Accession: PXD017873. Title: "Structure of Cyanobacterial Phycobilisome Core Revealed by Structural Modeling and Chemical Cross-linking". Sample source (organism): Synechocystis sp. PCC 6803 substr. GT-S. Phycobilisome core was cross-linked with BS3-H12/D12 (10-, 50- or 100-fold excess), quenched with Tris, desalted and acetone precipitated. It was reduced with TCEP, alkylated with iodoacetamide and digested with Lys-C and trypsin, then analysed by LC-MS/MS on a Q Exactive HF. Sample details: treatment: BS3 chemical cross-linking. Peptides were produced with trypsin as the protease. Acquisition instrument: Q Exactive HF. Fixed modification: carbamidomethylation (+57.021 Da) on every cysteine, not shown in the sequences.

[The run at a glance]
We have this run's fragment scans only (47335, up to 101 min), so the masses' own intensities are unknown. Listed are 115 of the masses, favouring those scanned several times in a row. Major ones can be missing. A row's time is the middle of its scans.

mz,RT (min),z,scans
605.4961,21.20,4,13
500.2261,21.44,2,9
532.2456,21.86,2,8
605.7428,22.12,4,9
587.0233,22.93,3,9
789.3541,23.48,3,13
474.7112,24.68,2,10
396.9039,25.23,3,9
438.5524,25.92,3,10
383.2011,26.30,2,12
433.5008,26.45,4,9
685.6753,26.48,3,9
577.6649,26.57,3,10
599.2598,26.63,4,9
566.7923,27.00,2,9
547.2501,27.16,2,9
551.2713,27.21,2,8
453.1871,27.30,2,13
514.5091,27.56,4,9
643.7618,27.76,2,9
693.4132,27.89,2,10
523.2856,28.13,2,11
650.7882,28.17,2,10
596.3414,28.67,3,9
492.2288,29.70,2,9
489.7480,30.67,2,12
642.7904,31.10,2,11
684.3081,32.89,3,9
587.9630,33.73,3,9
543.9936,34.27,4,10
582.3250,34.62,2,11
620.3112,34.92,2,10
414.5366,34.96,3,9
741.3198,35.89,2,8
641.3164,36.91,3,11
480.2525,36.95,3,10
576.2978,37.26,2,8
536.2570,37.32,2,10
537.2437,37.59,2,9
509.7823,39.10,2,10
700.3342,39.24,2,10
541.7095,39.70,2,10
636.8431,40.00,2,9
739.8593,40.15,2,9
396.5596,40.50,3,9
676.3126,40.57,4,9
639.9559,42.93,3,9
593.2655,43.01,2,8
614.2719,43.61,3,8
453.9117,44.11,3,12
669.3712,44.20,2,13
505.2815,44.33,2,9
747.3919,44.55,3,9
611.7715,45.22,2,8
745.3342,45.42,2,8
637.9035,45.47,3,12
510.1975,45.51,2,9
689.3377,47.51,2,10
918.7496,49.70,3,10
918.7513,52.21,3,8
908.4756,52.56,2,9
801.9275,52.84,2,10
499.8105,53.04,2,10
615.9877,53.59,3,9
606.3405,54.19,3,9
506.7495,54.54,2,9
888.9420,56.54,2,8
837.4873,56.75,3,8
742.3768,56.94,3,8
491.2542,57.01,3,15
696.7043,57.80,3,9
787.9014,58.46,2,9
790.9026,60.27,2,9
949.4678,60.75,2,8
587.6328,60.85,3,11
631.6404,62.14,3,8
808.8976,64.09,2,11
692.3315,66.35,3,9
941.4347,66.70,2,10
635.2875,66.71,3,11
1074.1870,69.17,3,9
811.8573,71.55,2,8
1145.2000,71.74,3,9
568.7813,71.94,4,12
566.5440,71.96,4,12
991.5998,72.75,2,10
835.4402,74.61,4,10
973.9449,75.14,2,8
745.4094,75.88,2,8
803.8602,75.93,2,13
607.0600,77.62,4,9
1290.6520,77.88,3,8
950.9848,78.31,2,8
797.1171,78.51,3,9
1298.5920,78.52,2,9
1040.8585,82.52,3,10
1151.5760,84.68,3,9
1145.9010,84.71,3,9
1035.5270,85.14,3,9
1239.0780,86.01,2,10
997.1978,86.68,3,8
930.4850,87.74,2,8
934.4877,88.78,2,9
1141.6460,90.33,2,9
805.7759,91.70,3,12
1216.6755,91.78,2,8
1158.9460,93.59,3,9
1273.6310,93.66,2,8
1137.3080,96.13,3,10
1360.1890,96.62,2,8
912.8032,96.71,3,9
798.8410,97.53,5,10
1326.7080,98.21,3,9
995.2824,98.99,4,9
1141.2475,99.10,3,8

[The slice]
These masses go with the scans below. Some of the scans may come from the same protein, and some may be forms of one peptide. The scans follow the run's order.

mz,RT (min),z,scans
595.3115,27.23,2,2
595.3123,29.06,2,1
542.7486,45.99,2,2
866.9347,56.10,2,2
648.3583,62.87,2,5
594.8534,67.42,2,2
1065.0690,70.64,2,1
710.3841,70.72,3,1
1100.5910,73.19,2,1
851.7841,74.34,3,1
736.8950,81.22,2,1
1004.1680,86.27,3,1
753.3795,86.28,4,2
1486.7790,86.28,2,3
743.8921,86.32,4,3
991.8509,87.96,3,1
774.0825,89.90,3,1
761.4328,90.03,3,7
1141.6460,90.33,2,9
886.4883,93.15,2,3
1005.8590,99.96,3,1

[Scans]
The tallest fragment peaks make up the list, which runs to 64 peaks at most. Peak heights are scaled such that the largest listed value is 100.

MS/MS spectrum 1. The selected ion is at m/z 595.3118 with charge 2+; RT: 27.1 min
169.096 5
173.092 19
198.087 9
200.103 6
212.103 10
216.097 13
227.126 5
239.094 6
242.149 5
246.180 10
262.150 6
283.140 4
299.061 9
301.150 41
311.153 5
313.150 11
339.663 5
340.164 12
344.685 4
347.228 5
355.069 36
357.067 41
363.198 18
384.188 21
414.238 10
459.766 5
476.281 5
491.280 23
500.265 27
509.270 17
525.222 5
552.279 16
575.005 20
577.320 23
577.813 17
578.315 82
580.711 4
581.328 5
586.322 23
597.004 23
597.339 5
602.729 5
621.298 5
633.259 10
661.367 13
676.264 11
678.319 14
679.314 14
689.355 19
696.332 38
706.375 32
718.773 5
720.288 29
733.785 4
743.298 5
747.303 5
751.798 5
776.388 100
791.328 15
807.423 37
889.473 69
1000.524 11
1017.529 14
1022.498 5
Fragment ions: 262.150: y2 +SR; 363.198: y3 +T; 476.281: y4 +I; 661.367: y6 +GQ; 776.388: y7 +N(+0.98); 889.473: y8 +L; 1017.529: y9 +Q; 509.270: y9++; 173.092: b2 +TA; 301.150: b3 +Q; 414.238: b4 +L; 500.265: y9-H2O++; 283.140: b3-H2O; 696.332: b7-H2O
Peptide candidates:
1. TAQLN(+0.98)GQITSR (prob. 0.99)

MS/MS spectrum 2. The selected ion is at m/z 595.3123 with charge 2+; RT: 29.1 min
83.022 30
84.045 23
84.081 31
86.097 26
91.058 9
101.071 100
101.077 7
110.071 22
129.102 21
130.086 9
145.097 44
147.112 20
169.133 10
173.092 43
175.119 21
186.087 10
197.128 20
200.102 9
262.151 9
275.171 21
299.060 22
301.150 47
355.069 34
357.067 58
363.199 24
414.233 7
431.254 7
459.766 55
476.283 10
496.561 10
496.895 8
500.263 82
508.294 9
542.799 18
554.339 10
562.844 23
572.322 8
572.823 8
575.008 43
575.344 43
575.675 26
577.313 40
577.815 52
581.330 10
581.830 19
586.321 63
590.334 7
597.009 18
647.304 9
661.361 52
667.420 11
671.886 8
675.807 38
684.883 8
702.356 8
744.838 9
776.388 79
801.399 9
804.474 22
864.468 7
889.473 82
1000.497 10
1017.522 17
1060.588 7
Same precursor as scan 1, but 2 min later. The peaks in common include that scan's b4, y2, y3, y4, y6, y7, y8 and y9.
Fragment ions: 175.119: y1 +R; 262.151: y2 +S; 363.199: y3 +T; 476.283: y4 +I; 661.361: y6 +GQ; 776.388: y7 +N(+0.98); 889.473: y8 +L; 1017.522: y9 +Q; 173.092: b2 +TA; 301.150: b3 +Q; 414.233: b4 +L; 1000.497: y9-NH3; 500.263: y9-H2O++; 145.097: a2; 84.045: imm(Q-NH3); 86.097: imm(L/I); 101.071: imm(Q)
Peptide candidates:
1. TAQLN(+0.98)GQITSR (prob. 0.99)

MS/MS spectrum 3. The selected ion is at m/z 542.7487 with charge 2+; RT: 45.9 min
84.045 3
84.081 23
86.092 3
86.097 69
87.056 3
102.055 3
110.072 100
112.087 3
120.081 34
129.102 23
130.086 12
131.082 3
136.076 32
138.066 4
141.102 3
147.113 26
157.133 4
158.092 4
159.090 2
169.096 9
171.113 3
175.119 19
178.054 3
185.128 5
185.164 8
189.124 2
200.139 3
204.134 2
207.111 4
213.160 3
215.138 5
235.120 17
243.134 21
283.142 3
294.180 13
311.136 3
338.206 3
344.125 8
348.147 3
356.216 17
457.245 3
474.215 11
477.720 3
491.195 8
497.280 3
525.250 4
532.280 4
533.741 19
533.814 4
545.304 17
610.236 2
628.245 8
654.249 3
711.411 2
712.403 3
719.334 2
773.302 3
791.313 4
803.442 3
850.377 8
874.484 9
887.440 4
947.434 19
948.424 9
Fragment ions: 147.113: y1 +K; 294.180: y2 +F; 457.245: y3 +Y; 719.334: y5 +DF; 850.377: y6 +M; 947.434: y7 +P; 474.215: y7++; 235.120: b2 +HP; 628.245: b5 +MDF; 791.313: b6 +Y; 129.102: y1-H2O; 130.086: y1-NH3; 348.147: b3-H2O; 610.236: b5-H2O; 773.302: b6-H2O; 533.741: prec-H2O++; 283.142: internal-FY-CO; 311.136: internal-FY; 344.125: internal-PMD; 491.195: internal-PMDF; 84.081: imm(K-NH3); 110.072: imm(H); 120.081: imm(F); 136.076: imm(Y)
Peptide candidates:
1. HPMDFYFK (prob. 0.99)

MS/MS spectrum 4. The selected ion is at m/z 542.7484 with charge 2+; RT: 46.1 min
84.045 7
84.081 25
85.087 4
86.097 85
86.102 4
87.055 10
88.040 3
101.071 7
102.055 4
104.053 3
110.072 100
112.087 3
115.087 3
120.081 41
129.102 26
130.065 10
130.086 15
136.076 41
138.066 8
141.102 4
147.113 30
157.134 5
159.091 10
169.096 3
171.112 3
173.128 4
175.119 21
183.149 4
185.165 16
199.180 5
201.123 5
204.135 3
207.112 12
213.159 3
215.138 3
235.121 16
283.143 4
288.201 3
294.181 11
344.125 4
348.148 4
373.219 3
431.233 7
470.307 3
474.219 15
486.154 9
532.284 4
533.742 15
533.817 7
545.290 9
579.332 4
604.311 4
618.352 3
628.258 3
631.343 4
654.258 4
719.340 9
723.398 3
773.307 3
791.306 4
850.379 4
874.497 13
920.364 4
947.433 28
Same precursor as scan 3 and at about the same time. Recurring here: scan 3's b2, b5, y1, y2, y5, y6, y7 and y7++.
Fragment ions: 147.113: y1 +K; 294.181: y2 +F; 604.311: y4 +FY; 719.340: y5 +D; 850.379: y6 +M; 947.433: y7 +P; 474.219: y7++; 235.121: b2 +HP; 628.258: b5 +MDF; 129.102: y1-H2O; 130.086: y1-NH3; 348.148: b3-H2O; 773.307: b6-H2O; 533.742: prec-H2O++; 344.125: internal-PMD; 654.258: internal-PMDFY; 84.081: imm(K-NH3); 88.040: imm(D); 104.053: imm(M); 110.072: imm(H); 120.081: imm(F); 136.076: imm(Y)
Peptide candidates:
1. HPMDFYFK (prob. 0.99)

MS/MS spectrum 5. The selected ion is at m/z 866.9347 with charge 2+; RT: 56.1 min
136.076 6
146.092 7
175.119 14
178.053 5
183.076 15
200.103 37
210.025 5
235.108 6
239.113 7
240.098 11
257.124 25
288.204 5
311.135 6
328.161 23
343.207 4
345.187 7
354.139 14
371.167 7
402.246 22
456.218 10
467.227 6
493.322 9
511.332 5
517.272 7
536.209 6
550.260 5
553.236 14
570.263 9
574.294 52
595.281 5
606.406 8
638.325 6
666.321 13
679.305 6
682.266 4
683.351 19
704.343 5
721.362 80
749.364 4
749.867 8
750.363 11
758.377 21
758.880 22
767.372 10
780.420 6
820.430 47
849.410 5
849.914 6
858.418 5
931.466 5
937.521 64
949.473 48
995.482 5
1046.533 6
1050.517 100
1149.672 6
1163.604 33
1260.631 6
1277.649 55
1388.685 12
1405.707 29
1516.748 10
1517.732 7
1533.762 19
Fragment ions: 175.119: y1 +R; 288.204: y2 +L; 402.246: y3 +N; 517.272: y4 +D; 574.294: y5 +G; 721.362: y6 +F; 820.430: y7 +V; 949.473: y8 +E; 1050.517: y9 +T; 1163.604: y10 +L; 1277.649: y11 +N; 1405.707: y12 +Q; 1533.762: y13 +Q; 200.103: b2 +AQ; 328.161: b3 +Q; 456.218: b4 +Q; 570.263: b5 +N; 683.351: b6 +L; 931.466: y8-H2O; 1260.631: y11-NH3; 1388.685: y12-NH3; 1516.748: y13-NH3; 758.377: y13-H2O++; 183.076: b2-NH3; 311.135: b3-NH3; 553.236: b5-NH3; 666.321: b6-NH3; 995.482: b9-NH3; 858.418: prec-NH3++; 257.124: internal-QQ; 371.167: internal-QQN; 758.880: y13-H2O++ isotope
Peptide candidates:
1. AQQQNLTEVFGDNLR (prob. 0.99)

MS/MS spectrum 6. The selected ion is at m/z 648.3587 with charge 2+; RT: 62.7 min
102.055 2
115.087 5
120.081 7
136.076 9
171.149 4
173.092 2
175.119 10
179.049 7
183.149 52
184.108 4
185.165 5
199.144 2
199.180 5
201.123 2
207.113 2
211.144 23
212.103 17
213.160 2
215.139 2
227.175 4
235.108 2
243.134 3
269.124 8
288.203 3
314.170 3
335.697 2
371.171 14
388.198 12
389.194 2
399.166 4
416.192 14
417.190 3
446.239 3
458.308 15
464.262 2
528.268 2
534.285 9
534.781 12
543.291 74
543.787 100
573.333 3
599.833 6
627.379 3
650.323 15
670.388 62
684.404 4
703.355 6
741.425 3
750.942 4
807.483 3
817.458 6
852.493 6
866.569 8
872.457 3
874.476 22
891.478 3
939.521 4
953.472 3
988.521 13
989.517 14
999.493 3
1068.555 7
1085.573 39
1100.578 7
Fragment ions: 175.119: y1 +R; 288.203: y2 +L; 458.308: y4 +GI; 573.333: y5 +D; 670.388: y6 +P; 335.697: y6++; 817.458: y7 +F; 874.476: y8 +G; 988.521: y9 +N; 1085.573: y10 +P; 543.291: y10++; 599.833: y11++ +L; 211.144: b2 +PL; 1068.555: y10-NH3; 534.285: y10-H2O++; 534.781: y10-NH3++; 183.149: a2; 184.108: internal-PN-CO; 199.180: internal-IL-CO; 212.103: internal-PN; 227.175: internal-IL; 269.124: internal-PNG; 416.192: internal-PNGF; 120.081: imm(F); 543.787: y10++ isotope; 989.517: y9 isotope
Peptide candidates:
1. PLPNGFPDGILR (prob. 0.99)

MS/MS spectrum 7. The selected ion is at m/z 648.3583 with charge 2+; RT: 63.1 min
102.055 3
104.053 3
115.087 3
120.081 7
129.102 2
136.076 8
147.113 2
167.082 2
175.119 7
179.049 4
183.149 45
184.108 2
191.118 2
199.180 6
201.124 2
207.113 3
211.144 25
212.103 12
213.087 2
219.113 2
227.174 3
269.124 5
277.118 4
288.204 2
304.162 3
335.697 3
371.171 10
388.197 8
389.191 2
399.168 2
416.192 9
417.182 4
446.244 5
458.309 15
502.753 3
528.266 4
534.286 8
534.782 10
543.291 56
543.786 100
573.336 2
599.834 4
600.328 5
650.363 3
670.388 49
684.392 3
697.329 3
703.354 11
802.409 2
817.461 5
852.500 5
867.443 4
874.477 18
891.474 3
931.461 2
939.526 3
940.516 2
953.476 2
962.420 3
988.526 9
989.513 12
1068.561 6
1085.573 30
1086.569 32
The same precursor as scan 6 and at about the same time. The peaks in common include that scan's y6, y6++, y7, y8, y9, y10, y10++ and y11++.
Fragment ions: 175.119: y1 +R; 288.204: y2 +L; 458.309: y4 +GI; 573.336: y5 +D; 670.388: y6 +P; 335.697: y6++; 817.461: y7 +F; 874.477: y8 +G; 988.526: y9 +N; 1085.573: y10 +P; 543.291: y10++; 599.834: y11++ +L; 211.144: b2 +PL; 534.286: y10-H2O++; 534.782: y10-NH3++; 183.149: a2; 184.108: internal-PN-CO; 199.180: internal-IL-CO; 212.103: internal-PN; 213.087: internal-PD; 227.174: internal-IL; 269.124: internal-PNG; 416.192: internal-PNGF; 120.081: imm(F); 1086.569: y10 isotope
Peptide candidates:
1. PLPNGFPDGILR (prob. 0.99)

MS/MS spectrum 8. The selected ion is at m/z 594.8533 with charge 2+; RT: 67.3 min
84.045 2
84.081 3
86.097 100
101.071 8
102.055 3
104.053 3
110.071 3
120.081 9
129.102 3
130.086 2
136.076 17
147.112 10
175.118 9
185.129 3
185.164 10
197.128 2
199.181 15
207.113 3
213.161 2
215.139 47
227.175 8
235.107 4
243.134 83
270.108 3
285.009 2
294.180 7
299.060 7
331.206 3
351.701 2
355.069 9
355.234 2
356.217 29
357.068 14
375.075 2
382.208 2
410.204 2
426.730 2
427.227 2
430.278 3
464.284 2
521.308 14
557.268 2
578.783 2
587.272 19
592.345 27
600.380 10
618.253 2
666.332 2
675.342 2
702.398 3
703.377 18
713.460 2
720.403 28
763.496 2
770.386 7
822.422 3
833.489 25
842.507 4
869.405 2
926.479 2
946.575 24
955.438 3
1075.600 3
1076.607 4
Fragment ions: 147.112: y1 +K; 294.180: y2 +F; 464.284: y4 +GL; 521.308: y5 +G; 592.345: y6 +A; 720.403: y7 +Q; 833.489: y8 +L; 946.575: y9 +L; 243.134: b2 +LE; 356.217: b3 +L; 129.102: y1-H2O; 130.086: y1-NH3; 703.377: y7-NH3; 215.139: a2; 199.181: internal-LL-CO; 227.175: internal-LL; 355.234: internal-LLQ; 84.045: imm(E-H2O); 84.081: imm(K-NH3); 86.097: imm(L/I); 101.071: imm(Q); 102.055: imm(E); 120.081: imm(F)
Peptide candidates:
1. LELLQAGGLFK (prob. 0.99)

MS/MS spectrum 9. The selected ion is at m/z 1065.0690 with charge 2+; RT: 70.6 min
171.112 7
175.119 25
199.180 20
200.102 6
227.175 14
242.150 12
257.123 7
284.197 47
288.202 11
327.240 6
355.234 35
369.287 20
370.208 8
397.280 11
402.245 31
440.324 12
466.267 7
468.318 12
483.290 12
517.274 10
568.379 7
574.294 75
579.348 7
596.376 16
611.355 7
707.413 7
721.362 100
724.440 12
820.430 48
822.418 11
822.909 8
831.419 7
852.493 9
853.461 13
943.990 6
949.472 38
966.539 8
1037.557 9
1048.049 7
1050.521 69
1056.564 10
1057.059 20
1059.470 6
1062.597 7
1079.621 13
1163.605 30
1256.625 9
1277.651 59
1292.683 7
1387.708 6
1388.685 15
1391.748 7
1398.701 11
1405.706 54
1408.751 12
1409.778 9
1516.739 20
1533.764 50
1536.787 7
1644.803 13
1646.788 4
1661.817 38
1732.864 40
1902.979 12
Relative to scan 5, the neutral mass is about 396.27 Da heavier. The peaks in common include scan 5's y6, y7, y8, y9, y10, y11, y12 and y13. Moved by the same mass: that scan's b2 to 596.376 (b6 here), b3 to 724.440 (b7 here), b4 to 852.493 (b8 here), b5 to 966.539 (b9 here), b6 to 1079.621 (b10 here).
Fragment ions: 175.119: y1 +R; 288.202: y2 +L; 402.245: y3 +N; 517.274: y4 +D; 574.294: y5 +G; 721.362: y6 +F; 820.430: y7 +V; 949.472: y8 +E; 1050.521: y9 +T; 1163.605: y10 +L; 1277.651: y11 +N; 1405.706: y12 +Q; 1533.764: y13 +Q; 1661.817: y14 +Q; 831.419: y14++; 1732.864: y15 +A; 1902.979: y17 +GL; 227.175: b2 +LI; 284.197: b3 +G; 397.280: b4 +L; 468.318: b5 +A; 596.376: b6 +Q; 724.440: b7 +Q; 852.493: b8 +Q; 966.539: b9 +N; 1079.621: b10 +L; 1387.708: y12-H2O; 1388.685: y12-NH3; 1516.739: y13-NH3; 1644.803: y14-NH3; 822.909: y14-NH3++; 579.348: b6-NH3; 707.413: b7-NH3; 1062.597: b10-NH3; 1292.683: b12-NH3; 1391.748: b13-NH3; 199.180: a2; 369.287: a4; 440.324: a5; 568.379: a6; 1056.564: prec-NH3++; 171.112: internal-IG; 200.102: internal-AQ; 242.150: internal-GLA; 257.123: internal-QQ; 355.234: internal-IGLA; 370.208: internal-GLAQ; 1057.059: prec-NH3++ isotope
Peptide candidates:
1. LIGLAQQQNLTEVFGDNLR (prob. 0.99)

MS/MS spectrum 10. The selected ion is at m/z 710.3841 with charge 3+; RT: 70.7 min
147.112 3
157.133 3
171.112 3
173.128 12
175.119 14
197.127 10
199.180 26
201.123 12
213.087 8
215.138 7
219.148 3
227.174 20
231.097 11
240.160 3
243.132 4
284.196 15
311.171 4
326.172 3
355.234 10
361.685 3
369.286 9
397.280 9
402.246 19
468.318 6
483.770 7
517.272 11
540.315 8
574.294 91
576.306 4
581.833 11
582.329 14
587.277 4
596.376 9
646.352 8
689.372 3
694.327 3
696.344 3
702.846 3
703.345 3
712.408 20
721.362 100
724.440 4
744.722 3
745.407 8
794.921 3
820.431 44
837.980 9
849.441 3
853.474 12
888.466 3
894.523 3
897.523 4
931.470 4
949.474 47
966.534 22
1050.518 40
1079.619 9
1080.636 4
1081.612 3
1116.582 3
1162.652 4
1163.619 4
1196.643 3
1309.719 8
Same neutral mass as scan 9, in a different charge state and at about the same time. Shared peaks include scan 9's y1, y3, y4, y5, y6, y7, y8 and y9.
Fragment ions: 175.119: y1 +R; 402.246: y3 +NL; 517.272: y4 +D; 574.294: y5 +G; 721.362: y6 +F; 820.431: y7 +V; 949.474: y8 +E; 1050.518: y9 +T; 227.174: b2 +LI; 284.196: b3 +G; 397.280: b4 +L; 468.318: b5 +A; 596.376: b6 +Q; 724.440: b7 +Q; 966.534: b9 +QN; 1079.619: b10 +L; 1309.719: b12 +TE; 931.470: y8-H2O; 1162.652: b11-H2O; 199.180: a2; 369.286: a4; 171.112: internal-IG; 197.127: internal-LT-H2O; 213.087: internal-TE-H2O; 215.138: internal-LT; 231.097: internal-TE; 355.234: internal-IGLA
Peptide candidates:
1. LIGLAQQQNLTEVFGDNLR (prob. 0.99)

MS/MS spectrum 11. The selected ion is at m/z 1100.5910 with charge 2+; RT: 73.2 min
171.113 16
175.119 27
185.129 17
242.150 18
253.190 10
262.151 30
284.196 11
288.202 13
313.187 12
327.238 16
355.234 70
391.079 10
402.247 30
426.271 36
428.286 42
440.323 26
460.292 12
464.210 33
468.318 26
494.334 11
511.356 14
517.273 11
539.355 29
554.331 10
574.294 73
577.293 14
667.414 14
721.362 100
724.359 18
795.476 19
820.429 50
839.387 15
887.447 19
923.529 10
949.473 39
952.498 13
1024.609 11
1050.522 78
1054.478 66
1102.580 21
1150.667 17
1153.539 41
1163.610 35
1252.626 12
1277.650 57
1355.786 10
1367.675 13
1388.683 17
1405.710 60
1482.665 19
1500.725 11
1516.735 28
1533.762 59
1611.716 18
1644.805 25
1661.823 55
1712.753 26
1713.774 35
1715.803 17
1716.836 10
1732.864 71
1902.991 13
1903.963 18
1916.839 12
Relative to scan 10, this peptide measures about 71.04 Da heavier. The peaks in common include scan 10's y1, y3, y4, y5, y6, y7, y8 and y9. Moved by the same mass: that scan's b3 to 355.234 (b4 here), b4 to 468.318 (b5 here), b5 to 539.355 (b6 here), b6 to 667.414 (b7 here), b7 to 795.476 (b8 here).
Fragment ions: 175.119: y1 +R; 288.202: y2 +L; 402.247: y3 +N; 517.273: y4 +D; 574.294: y5 +G; 721.362: y6 +F; 820.429: y7 +V; 949.473: y8 +E; 1050.522: y9 +T; 1163.610: y10 +L; 1277.650: y11 +N; 1405.710: y12 +Q; 1533.762: y13 +Q; 1661.823: y14 +Q; 1732.864: y15 +A; 185.129: b2 +AL; 355.234: b4 +IG; 468.318: b5 +L; 539.355: b6 +A; 667.414: b7 +Q; 795.476: b8 +Q; 923.529: b9 +Q; 1150.667: b11 +NL; 1388.683: y12-NH3; 1516.735: y13-NH3; 1644.805: y14-NH3; 327.238: a4; 440.323: a5; 511.356: a6; 171.113: internal-IG; 242.150: internal-GLA; 284.196: internal-LIG; 313.187: internal-LAQ
Peptide candidates:
1. ALIGLAQQQNLTEVFGDNLR (prob. 0.99)

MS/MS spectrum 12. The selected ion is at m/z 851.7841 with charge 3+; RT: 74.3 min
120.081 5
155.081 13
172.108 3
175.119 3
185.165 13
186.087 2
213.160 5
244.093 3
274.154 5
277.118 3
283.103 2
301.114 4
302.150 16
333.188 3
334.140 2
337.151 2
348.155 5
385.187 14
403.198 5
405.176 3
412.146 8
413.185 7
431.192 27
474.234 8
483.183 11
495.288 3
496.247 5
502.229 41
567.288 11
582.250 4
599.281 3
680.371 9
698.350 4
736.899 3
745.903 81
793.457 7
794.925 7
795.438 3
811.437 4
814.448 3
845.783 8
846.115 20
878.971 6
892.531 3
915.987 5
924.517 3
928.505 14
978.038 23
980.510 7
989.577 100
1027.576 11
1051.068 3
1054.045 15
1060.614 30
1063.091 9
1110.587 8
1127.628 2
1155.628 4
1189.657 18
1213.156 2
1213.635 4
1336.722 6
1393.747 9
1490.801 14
Fragment ions: 175.119: y1 +R; 814.448: y14++; 878.971: y15++ +E; 928.505: y16++ +V; 978.038: y17++ +V; 1027.576: y18++ +V; 1063.091: y19++ +A; 1155.628: y21++ +GQ; 1213.156: y22++ +D; 244.093: b2 +QD; 301.114: b3 +G; 599.281: b6 +QAV; 698.350: b7 +V; 283.103: b3-H2O; 412.146: b4-NH3; 483.183: b5-NH3; 582.250: b6-NH3; 845.783: prec-H2O+++; 846.115: prec-NH3+++
Peptide candidates:
1. QDGQAVVVETLTTIQGERPWLGR (prob. 0.90)

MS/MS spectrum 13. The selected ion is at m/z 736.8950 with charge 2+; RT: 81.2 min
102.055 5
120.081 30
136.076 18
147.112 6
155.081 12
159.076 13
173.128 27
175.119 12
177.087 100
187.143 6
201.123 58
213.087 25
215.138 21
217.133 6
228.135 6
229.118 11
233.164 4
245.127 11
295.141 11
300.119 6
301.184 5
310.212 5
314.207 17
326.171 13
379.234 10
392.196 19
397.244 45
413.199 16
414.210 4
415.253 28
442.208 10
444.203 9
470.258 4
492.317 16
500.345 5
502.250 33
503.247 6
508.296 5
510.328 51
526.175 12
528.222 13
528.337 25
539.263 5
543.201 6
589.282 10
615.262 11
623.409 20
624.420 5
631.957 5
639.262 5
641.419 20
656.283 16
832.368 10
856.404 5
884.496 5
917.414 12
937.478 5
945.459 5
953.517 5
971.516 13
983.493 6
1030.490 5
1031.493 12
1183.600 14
Fragment ions: 177.087: y2 +SA; 502.250: y5 +PDL; 589.282: y6 +S; 832.368: y8 +QD; 945.459: y9 +L; 201.123: b2 +SL; 314.207: b3 +L; 415.253: b4 +T; 528.337: b5 +L; 641.419: b6 +L; 884.496: b8 +QD; 159.076: y2-H2O; 397.244: b4-H2O; 510.328: b5-H2O; 623.409: b6-H2O; 953.517: b9-H2O; 173.128: a2; 500.345: a5; 187.143: internal-LT-CO; 213.087: internal-PD; 215.138: internal-LT; 229.118: internal-DL; 300.119: internal-DSP; 326.171: internal-PDL; 413.199: internal-SPDL; 470.258: internal-LLQD
Peptide candidates:
1. SLLTLLQDSPDLSA (prob. 0.99)

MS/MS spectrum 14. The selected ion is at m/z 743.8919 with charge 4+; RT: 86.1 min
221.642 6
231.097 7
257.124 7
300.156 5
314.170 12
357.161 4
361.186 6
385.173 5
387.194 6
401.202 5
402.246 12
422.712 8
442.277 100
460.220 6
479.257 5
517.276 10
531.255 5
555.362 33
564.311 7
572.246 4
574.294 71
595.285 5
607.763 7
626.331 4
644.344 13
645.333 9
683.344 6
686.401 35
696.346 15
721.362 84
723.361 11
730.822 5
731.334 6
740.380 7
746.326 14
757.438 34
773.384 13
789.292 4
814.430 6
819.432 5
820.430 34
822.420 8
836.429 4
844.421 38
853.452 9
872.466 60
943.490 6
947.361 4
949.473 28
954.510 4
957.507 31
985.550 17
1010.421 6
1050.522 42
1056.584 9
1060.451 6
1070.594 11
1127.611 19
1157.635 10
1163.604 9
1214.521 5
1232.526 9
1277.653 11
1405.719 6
Relative to scan 11, this peptide measures about 772.37 Da heavier. The peaks in common include that scan's y4, y6, y7, y8, y9, y10, y11 and y12. Moved by the same mass: scan 11's b2 to 957.507 (b9 here), b4 to 1127.611 (b11 here).
Fragment ions: 402.246: y3 +NLR; 517.276: y4 +D; 721.362: y6 +FG; 361.186: y6++; 820.430: y7 +V; 949.473: y8 +E; 1050.522: y9 +T; 1163.604: y10 +L; 1277.653: y11 +N; 1405.719: y12 +Q; 314.170: b3 +IAE; 574.294: b5 +PY; 645.333: b6 +A; 773.384: b7 +Q; 844.421: b8 +A; 957.507: b9 +L; 1070.594: b10 +I; 1127.611: b11 +G; 822.420: y14-H2O++; 231.097: internal-TE; 257.124: internal-QQ; 460.220: internal-PYAQ; 531.255: internal-PYAQA; 644.344: internal-PYAQAL
Peptide candidates:
1. IAEPYAQALIGLAQQQNLTEVFGDNLR (prob. 0.99)

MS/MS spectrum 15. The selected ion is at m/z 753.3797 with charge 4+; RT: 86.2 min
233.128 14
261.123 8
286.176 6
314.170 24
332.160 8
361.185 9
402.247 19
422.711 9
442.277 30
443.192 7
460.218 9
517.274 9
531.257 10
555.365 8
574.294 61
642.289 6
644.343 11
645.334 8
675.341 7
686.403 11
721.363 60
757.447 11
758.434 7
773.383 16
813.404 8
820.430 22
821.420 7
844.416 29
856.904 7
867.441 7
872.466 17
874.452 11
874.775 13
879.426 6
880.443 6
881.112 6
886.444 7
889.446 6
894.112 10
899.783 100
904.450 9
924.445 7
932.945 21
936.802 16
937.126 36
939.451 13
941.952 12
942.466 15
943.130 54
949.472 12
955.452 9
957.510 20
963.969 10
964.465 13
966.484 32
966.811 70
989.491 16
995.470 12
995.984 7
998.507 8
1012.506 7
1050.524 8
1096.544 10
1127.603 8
Fragment ions: nothing assigned
Peptide candidates: unassigned

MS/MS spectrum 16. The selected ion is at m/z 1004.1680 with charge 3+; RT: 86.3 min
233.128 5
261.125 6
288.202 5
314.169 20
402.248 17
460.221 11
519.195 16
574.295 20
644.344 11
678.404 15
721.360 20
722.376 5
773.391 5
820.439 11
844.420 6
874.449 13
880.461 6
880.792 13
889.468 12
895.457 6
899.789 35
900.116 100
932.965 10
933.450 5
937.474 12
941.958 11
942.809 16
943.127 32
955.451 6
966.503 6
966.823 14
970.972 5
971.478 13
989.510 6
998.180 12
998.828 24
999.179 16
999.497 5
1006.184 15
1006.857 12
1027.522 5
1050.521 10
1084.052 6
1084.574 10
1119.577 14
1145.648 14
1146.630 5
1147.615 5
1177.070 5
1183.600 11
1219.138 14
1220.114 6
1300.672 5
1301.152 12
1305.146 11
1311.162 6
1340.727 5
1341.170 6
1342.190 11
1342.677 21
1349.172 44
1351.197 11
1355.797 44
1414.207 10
Fragment ions: 288.202: y2 +LR; 402.248: y3 +N; 721.360: y6 +FGD; 820.439: y7 +V; 970.972: y17++; 1027.522: y18++ +I; 1084.052: y19++ +L; 1119.577: y20++ +A; 1183.600: y21++ +Q; 1219.138: y22++ +A; 1300.672: y23++ +Y; 1349.172: y24++ +P; 899.789: y24+++; 942.809: y25+++ +E; 314.169: b3 +IAE; 574.295: b5 +PY; 773.391: b7 +AQ; 844.420: b8 +A; 933.450: y16-H2O++; 998.180: prec-H2O+++; 460.221: internal-PYAQ; 644.344: internal-PYAQAL; 900.116: y24+++ isotope
Peptide candidates:
1. IAEPYAQALIGLAQQQNLTEVFGDNLR + a potassium ion in place of a proton (+37.956 Da) (site open) (prob. 0.40)

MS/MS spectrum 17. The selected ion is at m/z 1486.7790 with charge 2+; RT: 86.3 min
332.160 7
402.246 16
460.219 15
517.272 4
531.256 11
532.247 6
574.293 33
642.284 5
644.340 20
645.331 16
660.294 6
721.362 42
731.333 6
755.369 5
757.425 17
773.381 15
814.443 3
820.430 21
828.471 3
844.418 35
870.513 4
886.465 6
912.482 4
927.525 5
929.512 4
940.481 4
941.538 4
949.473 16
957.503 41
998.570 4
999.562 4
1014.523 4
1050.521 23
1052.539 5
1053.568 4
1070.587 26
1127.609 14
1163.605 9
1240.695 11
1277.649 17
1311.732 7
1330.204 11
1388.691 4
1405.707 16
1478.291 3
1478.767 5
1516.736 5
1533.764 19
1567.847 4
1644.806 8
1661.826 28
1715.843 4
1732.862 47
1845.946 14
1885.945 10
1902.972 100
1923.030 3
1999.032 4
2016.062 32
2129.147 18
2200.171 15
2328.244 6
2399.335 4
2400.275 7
The same neutral mass as scan 14, at another charge and at about the same time. Shared peaks include that scan's y4, y6, y7, y8, y9, y10, y11 and y12.
Fragment ions: 402.246: y3 +NLR; 517.272: y4 +D; 721.362: y6 +FG; 820.430: y7 +V; 949.473: y8 +E; 1050.521: y9 +T; 1163.605: y10 +L; 1277.649: y11 +N; 1405.707: y12 +Q; 1533.764: y13 +Q; 1661.826: y14 +Q; 1732.862: y15 +A; 1845.946: y16 +L; 1902.972: y17 +G; 2016.062: y18 +I; 2129.147: y19 +L; 2200.171: y20 +A; 2328.244: y21 +Q; 1330.204: y24++ +PYA; 773.381: b7; 844.418: b8 +A; 957.503: b9 +L; 1070.587: b10 +I; 1127.609: b11 +G; 1240.695: b12 +L; 1311.732: b13 +A; 1567.847: b15 +QQ; 1923.030: b18 +QNL; 1388.691: y12-NH3; 1516.736: y13-NH3; 1644.806: y14-NH3; 1715.843: y15-NH3; 1885.945: y17-NH3; 1999.032: y18-NH3; 755.369: b7-H2O; 940.481: b9-NH3; 1053.568: b10-NH3; 929.512: a9; 332.160: internal-PYA; 460.219: internal-PYAQ; 531.256: internal-PYAQA; 644.340: internal-PYAQAL
Peptide candidates:
1. IAEPYAQALIGLAQQQNLTEVFGDNLR (prob. 0.99)

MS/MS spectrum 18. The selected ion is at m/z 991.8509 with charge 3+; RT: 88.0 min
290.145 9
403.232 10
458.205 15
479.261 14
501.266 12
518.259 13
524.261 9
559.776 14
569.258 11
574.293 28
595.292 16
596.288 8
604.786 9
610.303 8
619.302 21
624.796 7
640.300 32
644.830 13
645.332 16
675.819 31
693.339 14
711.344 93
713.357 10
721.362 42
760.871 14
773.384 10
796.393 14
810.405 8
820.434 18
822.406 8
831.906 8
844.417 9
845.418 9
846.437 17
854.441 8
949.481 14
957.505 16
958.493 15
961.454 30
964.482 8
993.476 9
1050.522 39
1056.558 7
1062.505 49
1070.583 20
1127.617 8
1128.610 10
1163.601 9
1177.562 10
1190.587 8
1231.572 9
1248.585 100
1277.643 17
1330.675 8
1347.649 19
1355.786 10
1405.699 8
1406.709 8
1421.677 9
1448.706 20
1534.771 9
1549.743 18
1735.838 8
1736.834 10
Fragment ions: 721.362: y6; 820.434: y7 +V; 949.481: y8 +E; 1050.522: y9 +T; 1163.601: y10 +L; 1277.643: y11 +N; 1405.699: y12 +Q; 1534.771: y13 +Q(+0.98); 831.906: y14++ +Q; 1330.675: y24++; 574.293: b5; 645.332: b6 +A; 773.384: b7 +Q; 844.417: b8 +A; 957.505: b9 +L; 1070.583: b10 +I; 1127.617: b11 +G; 1056.558: y19-H2O++; 845.418: b8 isotope; 1406.709: y12 isotope
Peptide candidates:
1. IAEPYAQALIGLAQQ(+0.98)QNLTEVFGDNLR (prob. 0.50)
2. IAEPYAQALIGLAQQQ(+0.98)NLTEVFGDNLR (prob. 0.30)
3. IAEPYAQALIGLAQ(+0.98)QQNLTEVFGDNLR (prob. 0.15)
4. IAEPYAQALIGLAQQQNLTEVFGDNLR as its M+1 isotope (prob. 0.05)

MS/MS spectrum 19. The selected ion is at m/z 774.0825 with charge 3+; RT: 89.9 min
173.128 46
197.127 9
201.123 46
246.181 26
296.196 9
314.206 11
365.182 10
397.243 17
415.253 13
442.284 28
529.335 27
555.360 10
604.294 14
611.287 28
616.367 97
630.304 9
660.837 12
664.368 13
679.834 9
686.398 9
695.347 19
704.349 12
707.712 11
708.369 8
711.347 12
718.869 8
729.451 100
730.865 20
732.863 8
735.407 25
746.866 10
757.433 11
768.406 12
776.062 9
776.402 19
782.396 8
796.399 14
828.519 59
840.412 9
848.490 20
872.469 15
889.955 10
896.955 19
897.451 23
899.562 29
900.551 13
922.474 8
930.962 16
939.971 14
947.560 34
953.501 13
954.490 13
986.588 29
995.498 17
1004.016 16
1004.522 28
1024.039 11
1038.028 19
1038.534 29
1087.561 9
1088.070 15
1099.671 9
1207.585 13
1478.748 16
Relative to scan 13, the neutral mass is about 847.45 Da heavier. Shared peaks include scan 13's b2, b3 and b4.
Fragment ions: 246.181: y2 +VK; 173.128: y3++ +V; 529.335: y5 +SP; 616.367: y6 +S; 729.451: y7 +L; 828.519: y8 +V; 899.562: y9 +A; 986.588: y10 +S; 1099.671: y11 +L; 840.412: y16++; 896.955: y17++ +L; 953.501: y18++ +L; 1004.016: y19++ +T; 201.123: b2 +SL; 314.206: b3 +L; 415.253: b4 +T; 995.498: y19-NH3++; 296.196: b3-H2O; 397.243: b4-H2O; 768.406: prec-NH3+++; 197.127: internal-PV; 897.451: y17++ isotope; 1004.522: y19++ isotope
Peptide candidates:
1. SLLTLLQDSPDLSAVLSSPVVK with a calcium ion in place of two protons (+37.947 Da) (unlocalised) (prob. 0.90)

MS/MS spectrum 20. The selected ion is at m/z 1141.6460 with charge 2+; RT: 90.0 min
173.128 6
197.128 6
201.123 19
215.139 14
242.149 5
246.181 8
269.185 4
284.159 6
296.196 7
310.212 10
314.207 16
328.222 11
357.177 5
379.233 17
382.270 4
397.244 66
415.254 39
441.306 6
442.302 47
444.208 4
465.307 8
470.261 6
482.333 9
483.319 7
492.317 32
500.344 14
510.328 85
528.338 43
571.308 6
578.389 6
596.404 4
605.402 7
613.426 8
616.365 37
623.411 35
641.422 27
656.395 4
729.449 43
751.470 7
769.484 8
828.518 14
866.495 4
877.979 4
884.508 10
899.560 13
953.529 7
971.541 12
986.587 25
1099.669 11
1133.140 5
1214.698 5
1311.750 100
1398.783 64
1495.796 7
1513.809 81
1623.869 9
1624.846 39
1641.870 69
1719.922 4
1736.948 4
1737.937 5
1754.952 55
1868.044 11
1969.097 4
Against scan 19, the neutral mass is about 37.95 Da lighter. Shared peaks include scan 19's b4, y2, y6, y7, y8, y9, y10 and y11. Moved by the same mass, divided by the ion's charge: scan 19's y17++ to 877.979.
Fragment ions: 246.181: y2 +VK; 442.302: y4 +PV; 616.365: y6 +SS; 729.449: y7 +L; 828.518: y8 +V; 899.560: y9 +A; 986.587: y10 +S; 1099.669: y11 +L; 1214.698: y12 +D; 1311.750: y13 +P; 1398.783: y14 +S; 1513.809: y15 +D; 1641.870: y16 +Q; 1754.952: y17 +L; 877.979: y17++; 1868.044: y18 +L; 1969.097: y19 +T; 201.123: b2 +SL; 314.207: b3 +L; 415.254: b4 +T; 528.338: b5 +L; 641.422: b6 +L; 769.484: b7 +Q; 884.508: b8 +D; 971.541: b9 +S; 328.222: y3-NH3; 1495.796: y15-H2O; 1623.869: y16-H2O; 1624.846: y16-NH3; 1737.937: y17-NH3; 296.196: b3-H2O; 397.244: b4-H2O; 510.328: b5-H2O; 623.411: b6-H2O; 751.470: b7-H2O; 866.495: b8-H2O; 953.529: b9-H2O; 173.128: a2; 500.344: a5; 613.426: a6; 1133.140: prec-NH3++; 197.128: internal-PV; 215.139: internal-LT; 242.149: internal-LQ; 284.159: internal-SPV; 357.177: internal-LQD; 441.306: internal-LLTL; 444.208: internal-LQDS; 470.261: internal-LLQD
Peptide candidates:
1. SLLTLLQDSPDLSAVLSSPVVK (prob. 0.99)

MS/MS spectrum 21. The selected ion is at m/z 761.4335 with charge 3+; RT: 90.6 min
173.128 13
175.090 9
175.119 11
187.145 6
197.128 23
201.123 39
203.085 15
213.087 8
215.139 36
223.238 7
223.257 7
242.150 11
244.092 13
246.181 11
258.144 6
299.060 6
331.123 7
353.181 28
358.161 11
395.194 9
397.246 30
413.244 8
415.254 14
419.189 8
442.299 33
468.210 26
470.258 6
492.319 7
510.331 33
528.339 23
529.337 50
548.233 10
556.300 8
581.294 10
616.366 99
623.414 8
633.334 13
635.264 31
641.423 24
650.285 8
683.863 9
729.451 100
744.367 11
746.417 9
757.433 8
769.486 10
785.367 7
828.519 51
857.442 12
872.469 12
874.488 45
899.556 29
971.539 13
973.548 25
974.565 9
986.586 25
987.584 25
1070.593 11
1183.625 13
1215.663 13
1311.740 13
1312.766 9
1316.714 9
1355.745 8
Same neutral mass as scan 20, at another charge. Shared peaks include scan 20's y2, y4, y6, y7, y8, y9, y10 and y13.
Fragment ions: 246.181: y2 +VK; 173.128: y3++ +V; 442.299: y4 +P; 529.337: y5 +S; 616.366: y6 +S; 729.451: y7 +L; 828.519: y8 +V; 899.556: y9 +A; 986.586: y10 +S; 1311.740: y13 +PDL; 201.123: b2 +SL; 415.254: b4 +LT; 528.339: b5 +L; 641.423: b6 +L; 769.486: b7 +Q; 971.539: b9 +DS; 1183.625: b11 +PD; 397.246: b4-H2O; 510.331: b5-H2O; 623.414: b6-H2O; 187.145: internal-LT-CO; 197.128: internal-PV; 213.087: internal-PD; 215.139: internal-LT; 242.150: internal-LQ; 244.092: internal-QD; 258.144: internal-SAV; 331.123: internal-QDS; 470.258: internal-LLQD; 987.584: y10 isotope
Peptide candidates:
1. SLLTLLQDSPDLSAVLSSPVVK (prob. 0.99)

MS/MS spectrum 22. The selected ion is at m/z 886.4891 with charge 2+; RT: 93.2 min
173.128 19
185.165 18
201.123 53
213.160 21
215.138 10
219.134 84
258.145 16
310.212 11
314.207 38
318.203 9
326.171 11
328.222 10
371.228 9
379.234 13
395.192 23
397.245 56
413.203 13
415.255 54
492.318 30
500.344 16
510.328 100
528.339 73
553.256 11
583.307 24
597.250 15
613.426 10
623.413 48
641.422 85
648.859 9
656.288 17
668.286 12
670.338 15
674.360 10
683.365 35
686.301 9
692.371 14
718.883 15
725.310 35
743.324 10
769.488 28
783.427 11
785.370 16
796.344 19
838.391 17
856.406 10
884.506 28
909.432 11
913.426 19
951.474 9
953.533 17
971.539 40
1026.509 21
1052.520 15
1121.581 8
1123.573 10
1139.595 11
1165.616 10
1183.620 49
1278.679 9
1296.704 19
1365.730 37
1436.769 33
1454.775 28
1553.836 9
Relative to scan 13, this peptide measures about 299.19 Da heavier. The peaks in common include that scan's b2, b3, b4, b5, b6 and b8.
Fragment ions: 219.134: y2 +LS; 318.203: y3 +V; 201.123: b2 +SL; 314.207: b3 +L; 415.255: b4 +T; 528.339: b5 +L; 641.422: b6 +L; 769.488: b7 +Q; 884.506: b8 +D; 971.539: b9 +S; 1183.620: b11 +PD; 1296.704: b12 +L; 1454.775: b14 +SA; 1553.836: b15 +V; 371.228: y4-H2O; 783.427: y8-H2O; 397.245: b4-H2O; 510.328: b5-H2O; 623.413: b6-H2O; 953.533: b9-H2O; 1165.616: b11-H2O; 1365.730: b13-H2O; 1436.769: b14-H2O; 173.128: a2; 500.344: a5; 613.426: a6; 185.165: internal-VL-CO; 213.160: internal-VL; 215.138: internal-LT; 258.145: internal-SAV; 310.212: internal-LLT-H2O; 326.171: internal-PDL; 328.222: internal-LLT; 413.203: internal-SPDL; 583.307: internal-PDLSAV
Peptide candidates:
1. SLLTLLQDSPDLSAVLS (prob. 0.99)

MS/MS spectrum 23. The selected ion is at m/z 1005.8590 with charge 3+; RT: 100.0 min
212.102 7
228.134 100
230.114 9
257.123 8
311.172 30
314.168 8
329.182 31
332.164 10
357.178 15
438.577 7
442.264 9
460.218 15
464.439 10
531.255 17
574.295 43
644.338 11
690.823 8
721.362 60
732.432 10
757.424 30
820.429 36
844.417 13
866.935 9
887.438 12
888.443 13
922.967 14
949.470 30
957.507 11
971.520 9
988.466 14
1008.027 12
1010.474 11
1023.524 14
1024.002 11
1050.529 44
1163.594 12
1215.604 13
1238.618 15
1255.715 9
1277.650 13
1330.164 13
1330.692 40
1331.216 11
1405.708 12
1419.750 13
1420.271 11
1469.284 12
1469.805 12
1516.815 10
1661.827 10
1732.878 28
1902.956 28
Compared with scan 17, the neutral mass is about 43.01 Da heavier. Recurring here: that scan's y8, y9, y10, y11, y12, y14, y15 and y17. Shifted by that mass: scan 17's b8 to 887.438.
Fragment ions: 574.295: y5; 721.362: y6 +F; 820.429: y7 +V; 949.470: y8 +E; 1050.529: y9 +T; 1163.594: y10 +L; 1277.650: y11 +N; 1405.708: y12 +Q; 1661.827: y14 +QQ; 1732.878: y15 +A; 866.935: y15++; 1902.956: y17 +GL; 228.134: b2 +(+43.01)-IA; 357.178: b3 +E; 887.438: b8; 329.182: a3; 257.123: internal-QQ; 332.164: internal-PYA; 460.218: internal-PYAQ; 531.255: internal-PYAQA; 644.338: internal-PYAQAL; 888.443: b8 isotope
Peptide candidates:
1. (+43.01)-IAEPYAQALIGLAQQQNLTEVFGDNLR (prob. 0.55)

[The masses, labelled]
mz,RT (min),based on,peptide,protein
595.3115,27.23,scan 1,TAQLN(+0.98)GQITSR,Slr2144 protein (P73681)
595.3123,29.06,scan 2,TAQLN(+0.98)GQITSR,Slr2144 protein (P73681)
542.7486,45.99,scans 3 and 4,HPMDFYFK,Slr1855 protein (P73606)
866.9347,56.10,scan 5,AQQQNLTEVFGDNLR,atpH
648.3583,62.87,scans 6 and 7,PLPNGFPDGILR,Slr1855 protein (P73606)
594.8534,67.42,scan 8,LELLQAGGLFK,Slr2144 protein (P73681)
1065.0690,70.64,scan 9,LIGLAQQQNLTEVFGDNLR,atpH
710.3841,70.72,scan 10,LIGLAQQQNLTEVFGDNLR,atpH
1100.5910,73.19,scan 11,ALIGLAQQQNLTEVFGDNLR,atpH
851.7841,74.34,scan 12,QDGQAVVVETLTTIQGERPWLGR,Slr2144 protein (P73681)
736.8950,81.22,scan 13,SLLTLLQDSPDLSA,atpH
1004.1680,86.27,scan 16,"IAEPYAQALIGLAQQQNLTEVFGDNLR and a potassium ion in place of a proton (+37.956 Da), position not fixed by the fragments (only a guess)","atpH, if the peptide is right"
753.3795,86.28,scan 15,unknown,-
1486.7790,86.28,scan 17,IAEPYAQALIGLAQQQNLTEVFGDNLR,atpH
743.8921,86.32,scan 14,IAEPYAQALIGLAQQQNLTEVFGDNLR,atpH
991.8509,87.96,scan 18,IAEPYAQALIGLAQQ(+0.98)QNLTEVFGDNLR (modification uncertain),atpH
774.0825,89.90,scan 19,SLLTLLQDSPDLSAVLSSPVVK with a calcium ion in place of two protons (+37.947 Da) (unlocalised),atpH
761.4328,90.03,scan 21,SLLTLLQDSPDLSAVLSSPVVK,atpH
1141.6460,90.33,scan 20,SLLTLLQDSPDLSAVLSSPVVK,atpH
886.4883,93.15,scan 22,SLLTLLQDSPDLSAVLS,atpH
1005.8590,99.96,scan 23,(+43.01)-IAEPYAQALIGLAQQQNLTEVFGDNLR (uncertain),"atpH, if the peptide is right"

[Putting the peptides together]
- Scans 1, 2, 8 and 12: 3 peptides of Slr2144 protein (slr2144, P73681). These scans cover residues 146-179 and 259-269 of its 301 residues.
- Scans 3, 4, 6 and 7: 2 peptides of Slr1855 protein (slr1855, P73606). These scans cover residues 536-555 of its 607 residues.
- Scans 5, 9, 10, 11, 13, 14, 17, 18, 19, 20, 21 and 22: 7 peptides of ATP synthase subunit delta (atpH, P27180). These scans cover residues 10-58 of its 185 residues. Scans 16 and 23 may belong here too.